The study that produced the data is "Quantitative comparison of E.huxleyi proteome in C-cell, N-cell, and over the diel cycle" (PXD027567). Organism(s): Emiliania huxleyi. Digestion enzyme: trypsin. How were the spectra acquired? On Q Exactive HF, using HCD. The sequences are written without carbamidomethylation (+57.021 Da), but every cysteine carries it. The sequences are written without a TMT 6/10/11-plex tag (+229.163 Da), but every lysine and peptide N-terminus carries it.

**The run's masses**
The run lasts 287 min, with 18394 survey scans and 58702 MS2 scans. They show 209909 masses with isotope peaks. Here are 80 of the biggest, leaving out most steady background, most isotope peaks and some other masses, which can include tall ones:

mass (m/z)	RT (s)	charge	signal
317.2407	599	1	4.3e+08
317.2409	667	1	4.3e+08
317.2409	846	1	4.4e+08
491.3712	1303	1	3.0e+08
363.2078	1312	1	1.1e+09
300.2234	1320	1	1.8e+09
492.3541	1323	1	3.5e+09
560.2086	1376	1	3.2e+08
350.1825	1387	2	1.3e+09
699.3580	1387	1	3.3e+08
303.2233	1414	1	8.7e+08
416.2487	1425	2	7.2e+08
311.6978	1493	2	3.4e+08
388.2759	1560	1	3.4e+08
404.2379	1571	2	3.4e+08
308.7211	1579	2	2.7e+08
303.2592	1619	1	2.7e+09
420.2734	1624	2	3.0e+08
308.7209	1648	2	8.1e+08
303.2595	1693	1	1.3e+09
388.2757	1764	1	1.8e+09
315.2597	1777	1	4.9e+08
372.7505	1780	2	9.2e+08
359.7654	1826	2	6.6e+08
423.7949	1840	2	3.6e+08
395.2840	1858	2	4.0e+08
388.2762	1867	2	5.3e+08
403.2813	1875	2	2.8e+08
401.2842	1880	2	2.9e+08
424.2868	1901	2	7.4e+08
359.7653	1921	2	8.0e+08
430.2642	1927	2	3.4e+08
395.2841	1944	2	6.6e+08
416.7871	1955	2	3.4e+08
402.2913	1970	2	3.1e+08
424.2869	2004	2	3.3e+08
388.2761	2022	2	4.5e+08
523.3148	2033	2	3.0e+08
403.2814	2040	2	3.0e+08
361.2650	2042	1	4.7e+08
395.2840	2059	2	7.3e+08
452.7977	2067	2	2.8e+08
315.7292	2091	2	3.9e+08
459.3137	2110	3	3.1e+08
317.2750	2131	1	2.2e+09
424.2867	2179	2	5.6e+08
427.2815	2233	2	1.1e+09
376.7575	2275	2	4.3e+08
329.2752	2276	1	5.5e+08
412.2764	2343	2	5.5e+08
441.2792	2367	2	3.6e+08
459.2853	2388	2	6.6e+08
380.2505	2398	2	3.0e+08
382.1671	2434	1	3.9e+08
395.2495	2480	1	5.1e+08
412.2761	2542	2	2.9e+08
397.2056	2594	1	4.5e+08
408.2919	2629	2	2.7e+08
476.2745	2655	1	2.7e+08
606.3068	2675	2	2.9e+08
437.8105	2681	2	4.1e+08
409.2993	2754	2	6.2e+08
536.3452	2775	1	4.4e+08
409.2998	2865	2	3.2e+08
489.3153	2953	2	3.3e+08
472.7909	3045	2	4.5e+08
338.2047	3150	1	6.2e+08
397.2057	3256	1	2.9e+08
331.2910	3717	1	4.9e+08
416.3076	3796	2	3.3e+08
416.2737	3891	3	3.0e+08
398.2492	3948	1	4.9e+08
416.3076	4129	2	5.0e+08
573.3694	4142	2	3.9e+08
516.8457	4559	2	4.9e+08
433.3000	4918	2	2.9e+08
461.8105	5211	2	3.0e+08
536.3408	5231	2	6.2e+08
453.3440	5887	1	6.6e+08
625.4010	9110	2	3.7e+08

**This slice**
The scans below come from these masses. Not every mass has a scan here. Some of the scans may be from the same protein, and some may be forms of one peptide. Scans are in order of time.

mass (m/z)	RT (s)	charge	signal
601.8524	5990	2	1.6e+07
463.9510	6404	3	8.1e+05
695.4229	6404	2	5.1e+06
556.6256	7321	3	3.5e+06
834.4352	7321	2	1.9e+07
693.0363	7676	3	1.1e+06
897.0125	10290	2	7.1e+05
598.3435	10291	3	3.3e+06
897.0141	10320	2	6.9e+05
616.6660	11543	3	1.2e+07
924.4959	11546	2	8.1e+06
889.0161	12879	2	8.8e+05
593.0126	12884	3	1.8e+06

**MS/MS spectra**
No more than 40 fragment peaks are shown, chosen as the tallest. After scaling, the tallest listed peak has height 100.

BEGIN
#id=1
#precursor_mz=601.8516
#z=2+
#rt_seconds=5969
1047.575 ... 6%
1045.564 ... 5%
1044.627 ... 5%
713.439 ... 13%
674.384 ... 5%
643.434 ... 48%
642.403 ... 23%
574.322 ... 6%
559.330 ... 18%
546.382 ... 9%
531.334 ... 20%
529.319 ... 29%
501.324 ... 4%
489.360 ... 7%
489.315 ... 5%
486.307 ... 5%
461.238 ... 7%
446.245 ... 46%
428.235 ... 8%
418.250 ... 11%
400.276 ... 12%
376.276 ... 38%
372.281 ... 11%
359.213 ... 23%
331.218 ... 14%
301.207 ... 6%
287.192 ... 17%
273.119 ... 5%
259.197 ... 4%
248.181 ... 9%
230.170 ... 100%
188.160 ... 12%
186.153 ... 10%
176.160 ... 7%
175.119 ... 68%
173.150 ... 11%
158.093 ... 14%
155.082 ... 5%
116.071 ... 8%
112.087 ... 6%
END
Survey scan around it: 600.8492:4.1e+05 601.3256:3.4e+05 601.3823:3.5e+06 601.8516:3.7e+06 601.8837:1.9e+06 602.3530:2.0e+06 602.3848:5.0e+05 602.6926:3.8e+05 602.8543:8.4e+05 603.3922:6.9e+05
Fragment assignments:
imm(R-17): 112.087
y1-17: 158.093
y1: 175.119
tag ion: 230.170
a1: 259.197
y2-17: 273.119
b1: 287.192
a2: 372.281
b2: 400.276
a3: 501.324
b3: 529.319
b4: 642.403
y6: 674.384
b5: 713.439
First choice: GIELAVTDR
Confidence: high
From: Clp protease ATP binding subunit (clpC, Q4G3D0)

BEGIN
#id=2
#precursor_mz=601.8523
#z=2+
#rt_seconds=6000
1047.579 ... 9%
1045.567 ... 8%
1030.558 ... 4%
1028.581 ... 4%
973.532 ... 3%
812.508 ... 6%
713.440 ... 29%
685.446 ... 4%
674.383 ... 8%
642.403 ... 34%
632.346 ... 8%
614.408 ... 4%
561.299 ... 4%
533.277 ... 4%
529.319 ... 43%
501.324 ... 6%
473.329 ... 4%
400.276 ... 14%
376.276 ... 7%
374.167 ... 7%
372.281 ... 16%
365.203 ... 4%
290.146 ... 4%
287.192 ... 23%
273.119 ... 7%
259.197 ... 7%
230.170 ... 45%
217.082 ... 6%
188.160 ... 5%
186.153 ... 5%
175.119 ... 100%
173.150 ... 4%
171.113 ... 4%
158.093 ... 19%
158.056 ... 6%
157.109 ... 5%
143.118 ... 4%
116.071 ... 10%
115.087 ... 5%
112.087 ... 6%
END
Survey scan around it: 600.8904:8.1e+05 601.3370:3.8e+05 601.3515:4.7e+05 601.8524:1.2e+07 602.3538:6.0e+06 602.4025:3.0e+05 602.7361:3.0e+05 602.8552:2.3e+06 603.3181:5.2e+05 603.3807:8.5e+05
Same precursor as scan 1. Shared peaks include scan 1's b1, b2, b3, b4, b5, y1 and y6.
Fragment assignments:
imm(R-17): 112.087
int(AV-28): 143.118
y1-18: 157.109
y1-17: 158.093
int(AV): 171.113
y1: 175.119
int(TD): 217.082
tag ion: 230.170
a1: 259.197
y2-17: 273.119
b1: 287.192
y2: 290.146
a2: 372.281
y3-17: 374.167
b2: 400.276
a3: 501.324
b3: 529.319
y5: 561.299
a4: 614.408
b4: 642.403
y6: 674.383
a5: 685.446
b5: 713.440
b6: 812.508
b8: 1028.581
First choice: GIELAVTDR
Confidence: high
From: Clp protease ATP binding subunit (clpC, Q4G3D0)

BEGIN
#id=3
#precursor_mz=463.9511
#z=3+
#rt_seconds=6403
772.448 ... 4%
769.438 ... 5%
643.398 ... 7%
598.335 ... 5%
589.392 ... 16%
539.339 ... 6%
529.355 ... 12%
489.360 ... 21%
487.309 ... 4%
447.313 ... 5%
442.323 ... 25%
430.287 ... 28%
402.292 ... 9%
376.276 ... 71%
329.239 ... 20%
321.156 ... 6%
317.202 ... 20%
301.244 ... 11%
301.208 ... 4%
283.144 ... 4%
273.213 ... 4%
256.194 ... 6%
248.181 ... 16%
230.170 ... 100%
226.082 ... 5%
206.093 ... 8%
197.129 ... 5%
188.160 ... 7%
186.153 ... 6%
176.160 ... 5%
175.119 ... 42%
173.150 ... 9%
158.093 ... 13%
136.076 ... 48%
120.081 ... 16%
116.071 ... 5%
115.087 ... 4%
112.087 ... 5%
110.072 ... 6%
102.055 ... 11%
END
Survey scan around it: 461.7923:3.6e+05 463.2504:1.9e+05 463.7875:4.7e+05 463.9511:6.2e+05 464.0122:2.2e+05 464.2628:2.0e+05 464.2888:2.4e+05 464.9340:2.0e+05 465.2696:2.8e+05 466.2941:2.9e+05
Fragment assignments:
imm(E): 102.055
tag ion: 230.170
b1: 317.202
y1: 376.276
a2: 402.292
b2: 430.287
y2: 489.360
b3: 529.355
b4: 643.398
b5: 772.448
First choice: SLVNEELK
Confidence: high
From: Clp protease ATP binding subunit (clpC, Q4G3D0)

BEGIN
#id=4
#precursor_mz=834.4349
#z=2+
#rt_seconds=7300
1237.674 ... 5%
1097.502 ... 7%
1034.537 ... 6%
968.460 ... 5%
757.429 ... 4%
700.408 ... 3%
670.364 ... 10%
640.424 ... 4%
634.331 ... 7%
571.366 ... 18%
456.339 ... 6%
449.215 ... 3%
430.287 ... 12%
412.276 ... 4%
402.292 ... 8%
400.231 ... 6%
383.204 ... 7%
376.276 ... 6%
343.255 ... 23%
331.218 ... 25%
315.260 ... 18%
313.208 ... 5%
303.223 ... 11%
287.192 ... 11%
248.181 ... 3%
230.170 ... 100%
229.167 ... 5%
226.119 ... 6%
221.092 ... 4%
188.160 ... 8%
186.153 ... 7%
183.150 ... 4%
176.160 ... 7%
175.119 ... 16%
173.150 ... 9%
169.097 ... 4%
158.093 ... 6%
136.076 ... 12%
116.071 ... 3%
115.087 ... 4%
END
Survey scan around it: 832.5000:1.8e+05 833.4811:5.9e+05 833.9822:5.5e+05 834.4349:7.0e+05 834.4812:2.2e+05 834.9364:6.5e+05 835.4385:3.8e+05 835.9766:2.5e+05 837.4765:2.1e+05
Fragment assignments:
imm(Y): 136.076
y1-17: 158.093
y1: 175.119
tag ion: 230.170
a1: 315.260
b1: 343.255
y4-17: 449.215
b2: 456.339
b3: 571.366
y6: 634.331
b4: 700.408
b5: 757.429
y9: 968.460
b7: 1034.537
y10: 1097.502
First choice: LIDEGYNPAYGAR
Confidence: high
From: Clp protease ATP binding subunit (clpC, Q4G3D0)

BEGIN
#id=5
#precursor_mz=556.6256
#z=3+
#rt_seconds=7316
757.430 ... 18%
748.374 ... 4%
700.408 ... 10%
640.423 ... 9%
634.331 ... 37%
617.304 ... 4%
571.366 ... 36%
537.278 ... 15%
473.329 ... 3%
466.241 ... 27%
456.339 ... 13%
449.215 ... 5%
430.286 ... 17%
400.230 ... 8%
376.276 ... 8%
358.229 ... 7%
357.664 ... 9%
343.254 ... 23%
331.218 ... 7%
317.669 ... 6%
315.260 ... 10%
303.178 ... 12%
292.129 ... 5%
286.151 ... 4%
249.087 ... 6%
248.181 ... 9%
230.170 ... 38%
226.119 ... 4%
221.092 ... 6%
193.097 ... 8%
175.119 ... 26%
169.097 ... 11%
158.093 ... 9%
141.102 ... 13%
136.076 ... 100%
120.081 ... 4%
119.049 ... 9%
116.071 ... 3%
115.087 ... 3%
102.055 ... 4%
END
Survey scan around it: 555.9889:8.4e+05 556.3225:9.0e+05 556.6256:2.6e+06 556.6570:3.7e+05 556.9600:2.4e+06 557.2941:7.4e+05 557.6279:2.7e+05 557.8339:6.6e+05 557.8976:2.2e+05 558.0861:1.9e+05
Same neutral mass as scan 4, in a different charge state and at about the same time. Shared peaks include that scan's b1, b2, b3, b4, b5, y1 and y6.
Fragment assignments:
imm(E): 102.055
imm(Y): 136.076
int(PA-28): 141.102
y1-17: 158.093
int(PA): 169.097
y1: 175.119
int(GY-28): 193.097
int(GY): 221.092
tag ion: 230.170
y3-17: 286.151
int(AYG): 292.129
y3: 303.178
a1: 315.260
y6^2+: 317.669
b1: 343.254
y4-17: 449.215
b2: 456.339
y4: 466.241
y5: 537.278
b3: 571.366
y6-17: 617.304
y6: 634.331
b4: 700.408
y7: 748.374
b5: 757.430
First choice: LIDEGYNPAYGAR
Confidence: high
From: Clp protease ATP binding subunit (clpC, Q4G3D0)

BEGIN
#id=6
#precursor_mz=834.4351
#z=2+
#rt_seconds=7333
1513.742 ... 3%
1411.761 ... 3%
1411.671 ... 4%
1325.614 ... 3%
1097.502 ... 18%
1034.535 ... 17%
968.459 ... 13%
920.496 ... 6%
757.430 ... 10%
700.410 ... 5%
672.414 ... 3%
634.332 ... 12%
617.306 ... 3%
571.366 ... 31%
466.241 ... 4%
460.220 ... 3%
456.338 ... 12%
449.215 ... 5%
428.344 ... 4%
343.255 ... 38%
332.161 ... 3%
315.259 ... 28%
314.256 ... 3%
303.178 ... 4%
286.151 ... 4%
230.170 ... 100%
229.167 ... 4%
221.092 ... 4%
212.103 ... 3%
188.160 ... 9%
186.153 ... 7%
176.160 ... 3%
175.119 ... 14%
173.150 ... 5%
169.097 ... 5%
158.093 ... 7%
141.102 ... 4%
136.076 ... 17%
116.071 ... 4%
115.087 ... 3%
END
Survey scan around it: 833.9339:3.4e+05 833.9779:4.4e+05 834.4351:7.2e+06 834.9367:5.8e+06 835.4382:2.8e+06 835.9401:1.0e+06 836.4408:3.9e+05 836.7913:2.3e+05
Same precursor as scan 4. The peaks in common include that scan's b3, b4, b5, b7, y1, y6, y9 and y10.
Fragment assignments:
imm(Y): 136.076
int(PA-28): 141.102
y1-17: 158.093
int(PA): 169.097
y1: 175.119
int(NP): 212.103
int(GY): 221.092
tag ion: 230.170
y3-17: 286.151
y3: 303.178
a1: 315.259
int(PAY): 332.161
b1: 343.255
a2: 428.344
y4-17: 449.215
b2: 456.338
int(PAYGA): 460.220
y4: 466.241
b3: 571.366
y6-17: 617.306
y6: 634.332
a4: 672.414
b4: 700.410
b5: 757.430
b6: 920.496
y9: 968.459
b7: 1034.535
y10: 1097.502
y12: 1325.614
First choice: LIDEGYNPAYGAR
Confidence: high
From: Clp protease ATP binding subunit (clpC, Q4G3D0)

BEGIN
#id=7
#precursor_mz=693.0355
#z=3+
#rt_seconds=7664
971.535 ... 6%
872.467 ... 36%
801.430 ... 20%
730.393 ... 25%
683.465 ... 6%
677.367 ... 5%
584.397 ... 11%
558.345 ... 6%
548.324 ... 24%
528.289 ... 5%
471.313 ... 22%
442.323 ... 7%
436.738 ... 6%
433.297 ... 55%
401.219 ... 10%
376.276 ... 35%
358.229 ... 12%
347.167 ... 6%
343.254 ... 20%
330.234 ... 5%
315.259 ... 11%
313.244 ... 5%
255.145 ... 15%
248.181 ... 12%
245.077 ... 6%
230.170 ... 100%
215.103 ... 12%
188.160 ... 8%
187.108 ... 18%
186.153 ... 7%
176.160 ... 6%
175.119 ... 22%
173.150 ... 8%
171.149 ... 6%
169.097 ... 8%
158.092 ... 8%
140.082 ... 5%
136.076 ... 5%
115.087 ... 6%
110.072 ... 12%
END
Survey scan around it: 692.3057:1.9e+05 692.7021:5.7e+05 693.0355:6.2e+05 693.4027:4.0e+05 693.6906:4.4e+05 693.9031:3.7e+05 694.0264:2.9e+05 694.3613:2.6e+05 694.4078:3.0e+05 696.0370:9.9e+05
Fragment assignments:
int(VD-28): 187.108
int(VD): 215.103
tag ion: 230.170
int(DE): 245.077
a1: 315.259
b1: 343.254
y1: 376.276
y2: 433.297
b2: 471.313
y3: 548.324
b3: 558.345
y4: 677.367
b5: 730.393
b6: 801.430
b7: 872.467
b8: 971.535
First choice: LQSGDAAVVDVDEN(deam)GK picked at isotope +1
Confidence: fairly high
From: Clp protease ATP binding subunit (clpC, Q4G3D0)

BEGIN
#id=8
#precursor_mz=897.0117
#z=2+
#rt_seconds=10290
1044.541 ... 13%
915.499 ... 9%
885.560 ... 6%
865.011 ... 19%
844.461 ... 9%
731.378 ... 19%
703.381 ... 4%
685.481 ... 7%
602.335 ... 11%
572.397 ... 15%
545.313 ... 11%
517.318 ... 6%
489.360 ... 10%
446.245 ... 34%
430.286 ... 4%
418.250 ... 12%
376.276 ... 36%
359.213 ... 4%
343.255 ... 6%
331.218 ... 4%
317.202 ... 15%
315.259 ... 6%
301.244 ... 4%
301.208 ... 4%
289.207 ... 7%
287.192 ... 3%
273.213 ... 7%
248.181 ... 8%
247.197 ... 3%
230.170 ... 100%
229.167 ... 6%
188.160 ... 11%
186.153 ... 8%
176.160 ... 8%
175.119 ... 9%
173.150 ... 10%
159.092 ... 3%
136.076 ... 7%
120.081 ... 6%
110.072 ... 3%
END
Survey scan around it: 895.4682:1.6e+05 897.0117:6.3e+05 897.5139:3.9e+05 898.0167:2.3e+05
Fragment assignments:
tag ion: 230.170
a1: 289.207
b1: 317.202
y1: 376.276
a2: 418.250
b2: 446.245
y2: 489.360
a3: 517.318
b3: 545.313
y3-64: 572.397
b4: 602.335
y4-64: 685.481
a5: 703.381
b5: 731.378
b6: 844.461
parent-64^2+: 865.011
y6-64: 885.560
b7: 915.499
b8: 1044.541
First choice: SEVGEIAEIM(ox)LK
Confidence: high
From: Clp protease ATP binding subunit (clpC, Q4G3D0)

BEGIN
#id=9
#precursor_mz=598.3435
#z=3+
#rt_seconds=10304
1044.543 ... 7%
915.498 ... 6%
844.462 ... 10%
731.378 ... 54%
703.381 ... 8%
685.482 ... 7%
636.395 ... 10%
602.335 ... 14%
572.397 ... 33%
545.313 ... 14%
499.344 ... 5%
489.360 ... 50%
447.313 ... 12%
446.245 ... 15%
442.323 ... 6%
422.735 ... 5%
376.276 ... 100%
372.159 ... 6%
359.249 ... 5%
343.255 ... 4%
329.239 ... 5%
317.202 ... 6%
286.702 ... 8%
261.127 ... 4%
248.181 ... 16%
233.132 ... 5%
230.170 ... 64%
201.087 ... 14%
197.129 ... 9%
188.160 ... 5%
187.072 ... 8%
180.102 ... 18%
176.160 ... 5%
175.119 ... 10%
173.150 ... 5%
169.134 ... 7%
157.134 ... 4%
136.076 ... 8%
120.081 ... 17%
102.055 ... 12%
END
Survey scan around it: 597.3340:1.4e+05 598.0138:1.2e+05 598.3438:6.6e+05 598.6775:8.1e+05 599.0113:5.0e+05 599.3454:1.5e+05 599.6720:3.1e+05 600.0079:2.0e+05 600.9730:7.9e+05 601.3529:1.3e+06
Same neutral mass as scan 8, in a different charge state and at about the same time. Recurring here: scan 8's b3, b4, b5, b6, b7, b8, y1 and y2.
Fragment assignments:
imm(E): 102.055
int(GE): 187.072
int(AE): 201.087
tag ion: 230.170
int(IM(ox)-28): 233.132
int(IM(ox)): 261.127
b1: 317.202
y1-17: 359.249
y1: 376.276
b2: 446.245
y2: 489.360
b3: 545.313
y3-64: 572.397
b4: 602.335
y3: 636.395
y4-64: 685.482
a5: 703.381
b5: 731.378
b6: 844.462
b7: 915.498
b8: 1044.543
First choice: SEVGEIAEIM(ox)LK
Confidence: high
From: Clp protease ATP binding subunit (clpC, Q4G3D0)

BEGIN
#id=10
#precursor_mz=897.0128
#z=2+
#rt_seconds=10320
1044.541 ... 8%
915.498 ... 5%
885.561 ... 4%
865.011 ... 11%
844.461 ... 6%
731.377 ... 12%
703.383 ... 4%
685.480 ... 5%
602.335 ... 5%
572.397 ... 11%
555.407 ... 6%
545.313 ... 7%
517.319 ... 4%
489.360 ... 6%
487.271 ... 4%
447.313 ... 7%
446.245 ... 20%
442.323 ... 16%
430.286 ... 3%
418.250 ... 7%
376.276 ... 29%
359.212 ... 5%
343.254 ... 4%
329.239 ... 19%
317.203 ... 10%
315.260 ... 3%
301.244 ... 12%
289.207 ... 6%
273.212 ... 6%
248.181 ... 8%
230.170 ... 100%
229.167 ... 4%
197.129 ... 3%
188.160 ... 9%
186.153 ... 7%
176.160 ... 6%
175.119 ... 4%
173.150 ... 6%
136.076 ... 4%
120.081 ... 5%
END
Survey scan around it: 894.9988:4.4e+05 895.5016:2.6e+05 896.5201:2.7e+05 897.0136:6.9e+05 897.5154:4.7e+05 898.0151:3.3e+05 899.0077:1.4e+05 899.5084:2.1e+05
The same precursor as scan 8. The peaks in common include that scan's b3, b4, b5, b6, b7, b8, y1 and y2.
Fragment assignments:
tag ion: 230.170
a1: 289.207
b1: 317.203
y1: 376.276
a2: 418.250
b2: 446.245
y2: 489.360
a3: 517.319
b3: 545.313
y3-64: 572.397
b4: 602.335
y4-64: 685.480
a5: 703.383
b5: 731.377
b6: 844.461
parent-64^2+: 865.011
y6-64: 885.561
b7: 915.498
b8: 1044.541
First choice: SEVGEIAEIM(ox)LK
Confidence: high
From: Clp protease ATP binding subunit (clpC, Q4G3D0)

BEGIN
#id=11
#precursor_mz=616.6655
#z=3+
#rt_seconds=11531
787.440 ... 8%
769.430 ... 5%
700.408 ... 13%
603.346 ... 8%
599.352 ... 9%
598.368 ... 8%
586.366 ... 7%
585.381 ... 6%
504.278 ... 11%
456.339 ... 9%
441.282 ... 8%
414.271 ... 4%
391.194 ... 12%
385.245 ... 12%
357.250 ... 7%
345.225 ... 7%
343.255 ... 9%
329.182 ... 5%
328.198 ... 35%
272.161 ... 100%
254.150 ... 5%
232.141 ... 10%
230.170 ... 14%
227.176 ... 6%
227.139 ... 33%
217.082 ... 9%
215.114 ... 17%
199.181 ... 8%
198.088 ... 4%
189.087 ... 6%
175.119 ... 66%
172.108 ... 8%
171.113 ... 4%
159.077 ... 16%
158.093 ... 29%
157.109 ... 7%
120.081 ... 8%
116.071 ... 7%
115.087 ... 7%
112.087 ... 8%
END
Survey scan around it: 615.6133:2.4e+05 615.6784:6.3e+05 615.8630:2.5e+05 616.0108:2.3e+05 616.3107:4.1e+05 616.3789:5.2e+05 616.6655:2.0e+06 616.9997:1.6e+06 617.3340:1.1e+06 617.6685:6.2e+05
Fragment assignments:
imm(R-17): 112.087
y1-18: 157.109
y1-17: 158.093
y1: 175.119
tag ion: 230.170
b1: 343.255
y3: 391.194
b2: 456.339
y4: 504.278
b3: 585.381
y5: 603.346
b4: 700.408
b5-18: 769.430
b5: 787.440
First choice: LLEDSLSEEVLSER
Confidence: high
From: Clp protease ATP binding subunit (clpC, Q4G3D0)

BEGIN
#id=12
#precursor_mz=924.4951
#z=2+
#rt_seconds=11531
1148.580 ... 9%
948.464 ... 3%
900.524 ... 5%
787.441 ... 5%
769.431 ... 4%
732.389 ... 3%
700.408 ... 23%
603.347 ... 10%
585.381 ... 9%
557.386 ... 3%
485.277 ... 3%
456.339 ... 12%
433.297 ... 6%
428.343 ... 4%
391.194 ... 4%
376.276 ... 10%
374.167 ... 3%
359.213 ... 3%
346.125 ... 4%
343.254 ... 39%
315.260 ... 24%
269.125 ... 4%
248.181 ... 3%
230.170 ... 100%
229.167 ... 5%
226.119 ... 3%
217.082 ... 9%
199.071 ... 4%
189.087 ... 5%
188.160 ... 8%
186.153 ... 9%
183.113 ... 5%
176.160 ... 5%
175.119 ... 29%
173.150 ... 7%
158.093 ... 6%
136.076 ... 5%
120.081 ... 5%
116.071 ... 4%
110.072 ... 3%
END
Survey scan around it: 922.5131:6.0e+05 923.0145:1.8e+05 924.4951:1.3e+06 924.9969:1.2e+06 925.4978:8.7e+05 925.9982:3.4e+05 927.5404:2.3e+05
The same neutral mass as scan 11, at another charge and at about the same time. Recurring here: that scan's b1, b2, b3, b4, b5, y1, y3 and y5.
Fragment assignments:
y1-17: 158.093
y1: 175.119
int(SE-28): 189.087
int(SE-18): 199.071
int(SE): 217.082
tag ion: 230.170
a1: 315.260
b1: 343.254
int(SEE): 346.125
y3-17: 374.167
y3: 391.194
a2: 428.343
b2: 456.339
a3: 557.386
b3: 585.381
y5: 603.347
b4: 700.408
y6: 732.389
b5-18: 769.431
b5: 787.441
b6: 900.524
y8: 948.464
y10: 1148.580
First choice: LLEDSLSEEVLSER
Confidence: high
From: Clp protease ATP binding subunit (clpC, Q4G3D0)

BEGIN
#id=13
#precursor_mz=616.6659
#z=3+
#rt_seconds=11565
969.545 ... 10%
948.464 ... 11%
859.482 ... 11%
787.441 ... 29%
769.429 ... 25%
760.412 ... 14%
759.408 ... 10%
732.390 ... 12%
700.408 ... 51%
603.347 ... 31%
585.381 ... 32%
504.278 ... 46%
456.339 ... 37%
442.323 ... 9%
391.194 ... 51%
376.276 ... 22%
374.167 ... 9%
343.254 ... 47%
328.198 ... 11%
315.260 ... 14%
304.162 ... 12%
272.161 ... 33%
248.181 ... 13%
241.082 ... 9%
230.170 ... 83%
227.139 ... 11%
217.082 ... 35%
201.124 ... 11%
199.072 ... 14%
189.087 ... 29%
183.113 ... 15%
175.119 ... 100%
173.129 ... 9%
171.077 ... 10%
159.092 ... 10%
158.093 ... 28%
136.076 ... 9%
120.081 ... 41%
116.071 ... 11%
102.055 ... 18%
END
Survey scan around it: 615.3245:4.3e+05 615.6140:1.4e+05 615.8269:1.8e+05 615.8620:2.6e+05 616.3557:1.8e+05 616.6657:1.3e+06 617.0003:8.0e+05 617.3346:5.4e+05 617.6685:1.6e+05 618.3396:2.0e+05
Same neutral mass as scan 12, at another charge. Shared peaks include that scan's b3, b4, b5, y1, y3, y5, y6 and y8.
Fragment assignments:
imm(E): 102.055
y1-17: 158.093
int(SL-28): 173.129
y1: 175.119
int(SL-18): 183.113
int(SE-28): 189.087
int(SE-18): 199.072
int(SL): 201.124
int(SE): 217.082
tag ion: 230.170
y2: 304.162
a1: 315.260
b1: 343.254
y3-17: 374.167
y3: 391.194
b2: 456.339
y4: 504.278
b3: 585.381
y5: 603.347
b4: 700.408
y6: 732.390
b5-18: 769.429
b5: 787.441
y8: 948.464
b7-18: 969.545
First choice: LLEDSLSEEVLSER
Confidence: high
From: Clp protease ATP binding subunit (clpC, Q4G3D0)

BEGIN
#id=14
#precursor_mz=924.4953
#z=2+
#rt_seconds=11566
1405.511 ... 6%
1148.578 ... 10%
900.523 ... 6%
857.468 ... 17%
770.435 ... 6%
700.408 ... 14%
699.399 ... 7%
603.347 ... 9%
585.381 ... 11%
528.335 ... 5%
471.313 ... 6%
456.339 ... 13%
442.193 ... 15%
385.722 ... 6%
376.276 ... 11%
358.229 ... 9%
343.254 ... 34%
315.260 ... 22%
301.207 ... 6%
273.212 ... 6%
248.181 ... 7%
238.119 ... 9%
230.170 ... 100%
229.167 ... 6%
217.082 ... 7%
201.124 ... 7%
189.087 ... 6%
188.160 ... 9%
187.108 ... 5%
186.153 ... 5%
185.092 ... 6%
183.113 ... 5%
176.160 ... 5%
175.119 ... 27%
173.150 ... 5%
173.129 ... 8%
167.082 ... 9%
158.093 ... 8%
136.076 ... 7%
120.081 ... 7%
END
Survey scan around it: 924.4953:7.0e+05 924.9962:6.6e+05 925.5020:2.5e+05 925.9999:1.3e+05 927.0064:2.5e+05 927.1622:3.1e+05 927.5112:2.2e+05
Same neutral mass as scan 13, at another charge and at about the same time. The peaks in common include scan 13's b1, b2, b3, b4, y1 and y5.
Fragment assignments:
y1-17: 158.093
y1: 175.119
tag ion: 230.170
a1: 315.260
b1: 343.254
b2: 456.339
b3: 585.381
y5: 603.347
b4: 700.408
b6: 900.523
y10: 1148.578
First choice: LLEDSLSEEVLSER
Confidence: high
From: Clp protease ATP binding subunit (clpC, Q4G3D0)

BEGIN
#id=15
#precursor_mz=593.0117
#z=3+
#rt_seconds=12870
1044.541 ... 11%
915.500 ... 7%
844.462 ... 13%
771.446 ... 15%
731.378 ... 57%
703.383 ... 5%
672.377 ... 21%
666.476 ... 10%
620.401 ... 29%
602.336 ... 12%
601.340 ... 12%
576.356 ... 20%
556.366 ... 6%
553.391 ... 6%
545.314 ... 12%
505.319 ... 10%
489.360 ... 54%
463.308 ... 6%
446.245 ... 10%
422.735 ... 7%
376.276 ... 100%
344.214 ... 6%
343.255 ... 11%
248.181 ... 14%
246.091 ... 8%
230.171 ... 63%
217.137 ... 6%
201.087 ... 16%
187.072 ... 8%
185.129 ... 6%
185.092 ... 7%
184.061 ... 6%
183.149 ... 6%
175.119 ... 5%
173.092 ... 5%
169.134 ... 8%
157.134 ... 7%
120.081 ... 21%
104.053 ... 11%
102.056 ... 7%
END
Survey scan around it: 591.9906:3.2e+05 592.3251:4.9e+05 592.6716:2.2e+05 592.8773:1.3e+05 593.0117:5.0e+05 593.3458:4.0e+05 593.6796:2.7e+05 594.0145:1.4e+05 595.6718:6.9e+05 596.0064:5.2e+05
Relative to scan 9, this peptide measures about 16.00 Da lighter. The peaks in common include scan 9's b3, b4, b5, b6, b7, b8, y1 and y2. Shifted by that mass: that scan's y3 to 620.401.
Fragment assignments:
imm(E): 102.056
imm(M): 104.053
int(IA-28): 157.134
int(AE-28): 173.092
int(IA): 185.129
int(GE): 187.072
int(AE): 201.087
tag ion: 230.171
y1: 376.276
b2: 446.245
y2: 489.360
b3: 545.314
b4: 602.336
y3: 620.401
a5: 703.383
b5: 731.378
b6: 844.462
b7: 915.500
b8: 1044.541
First choice: SEVGEIAEIMLK
Confidence: high
From: Clp protease ATP binding subunit (clpC, Q4G3D0)

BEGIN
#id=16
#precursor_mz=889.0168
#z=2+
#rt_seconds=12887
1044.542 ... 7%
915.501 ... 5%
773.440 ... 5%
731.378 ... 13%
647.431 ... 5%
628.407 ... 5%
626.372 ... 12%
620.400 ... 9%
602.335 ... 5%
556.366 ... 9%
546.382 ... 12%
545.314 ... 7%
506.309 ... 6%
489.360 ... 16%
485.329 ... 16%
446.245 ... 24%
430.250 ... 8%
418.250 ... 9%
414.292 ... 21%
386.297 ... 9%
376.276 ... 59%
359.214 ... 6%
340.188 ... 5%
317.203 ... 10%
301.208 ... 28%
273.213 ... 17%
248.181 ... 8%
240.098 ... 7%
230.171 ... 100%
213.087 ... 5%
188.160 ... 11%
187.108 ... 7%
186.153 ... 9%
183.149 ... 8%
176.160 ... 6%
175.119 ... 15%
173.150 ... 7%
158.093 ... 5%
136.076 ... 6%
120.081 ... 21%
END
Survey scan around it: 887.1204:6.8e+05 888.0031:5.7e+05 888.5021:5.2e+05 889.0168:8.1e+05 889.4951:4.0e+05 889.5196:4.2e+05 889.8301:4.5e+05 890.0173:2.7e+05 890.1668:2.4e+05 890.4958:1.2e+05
Same neutral mass as scan 15, in a different charge state and at about the same time. Shared peaks include scan 15's b3, b4, b5, b7, b8, y1, y2 and y3.
Fragment assignments:
tag ion: 230.171
b1: 317.203
y1: 376.276
a2: 418.250
b2: 446.245
y2: 489.360
b3: 545.314
b4: 602.335
y3: 620.400
b5: 731.378
b7: 915.501
b8: 1044.542
First choice: SEVGEIAEIMLK
Confidence: high
From: Clp protease ATP binding subunit (clpC, Q4G3D0)

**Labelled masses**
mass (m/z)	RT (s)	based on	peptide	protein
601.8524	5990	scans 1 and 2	GIELAVTDR	clpC
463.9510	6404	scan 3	SLVNEELK	clpC
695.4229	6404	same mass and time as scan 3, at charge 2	SLVNEELK	clpC
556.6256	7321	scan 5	LIDEGYNPAYGAR	clpC
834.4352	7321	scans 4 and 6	LIDEGYNPAYGAR	clpC
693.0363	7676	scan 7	LQSGDAAVVDVDEN(deam)GK picked at isotope +1	clpC
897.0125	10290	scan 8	SEVGEIAEIM(ox)LK	clpC
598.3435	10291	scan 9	SEVGEIAEIM(ox)LK	clpC
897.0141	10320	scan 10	SEVGEIAEIM(ox)LK	clpC
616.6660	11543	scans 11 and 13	LLEDSLSEEVLSER	clpC
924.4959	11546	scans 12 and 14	LLEDSLSEEVLSER	clpC
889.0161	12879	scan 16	SEVGEIAEIMLK	clpC
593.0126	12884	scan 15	SEVGEIAEIMLK	clpC

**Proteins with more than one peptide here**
- Scans 1, 2, 3, 4, 5, 6, 7, 8, 9, 10, 11, 12, 13, 14, 15 and 16: 6 peptides of Clp protease ATP binding subunit (clpC, Q4G3D0). These scans cover residues 691-698, 721-732, 742-750, 755-767 and 776-805 of its 817 residues.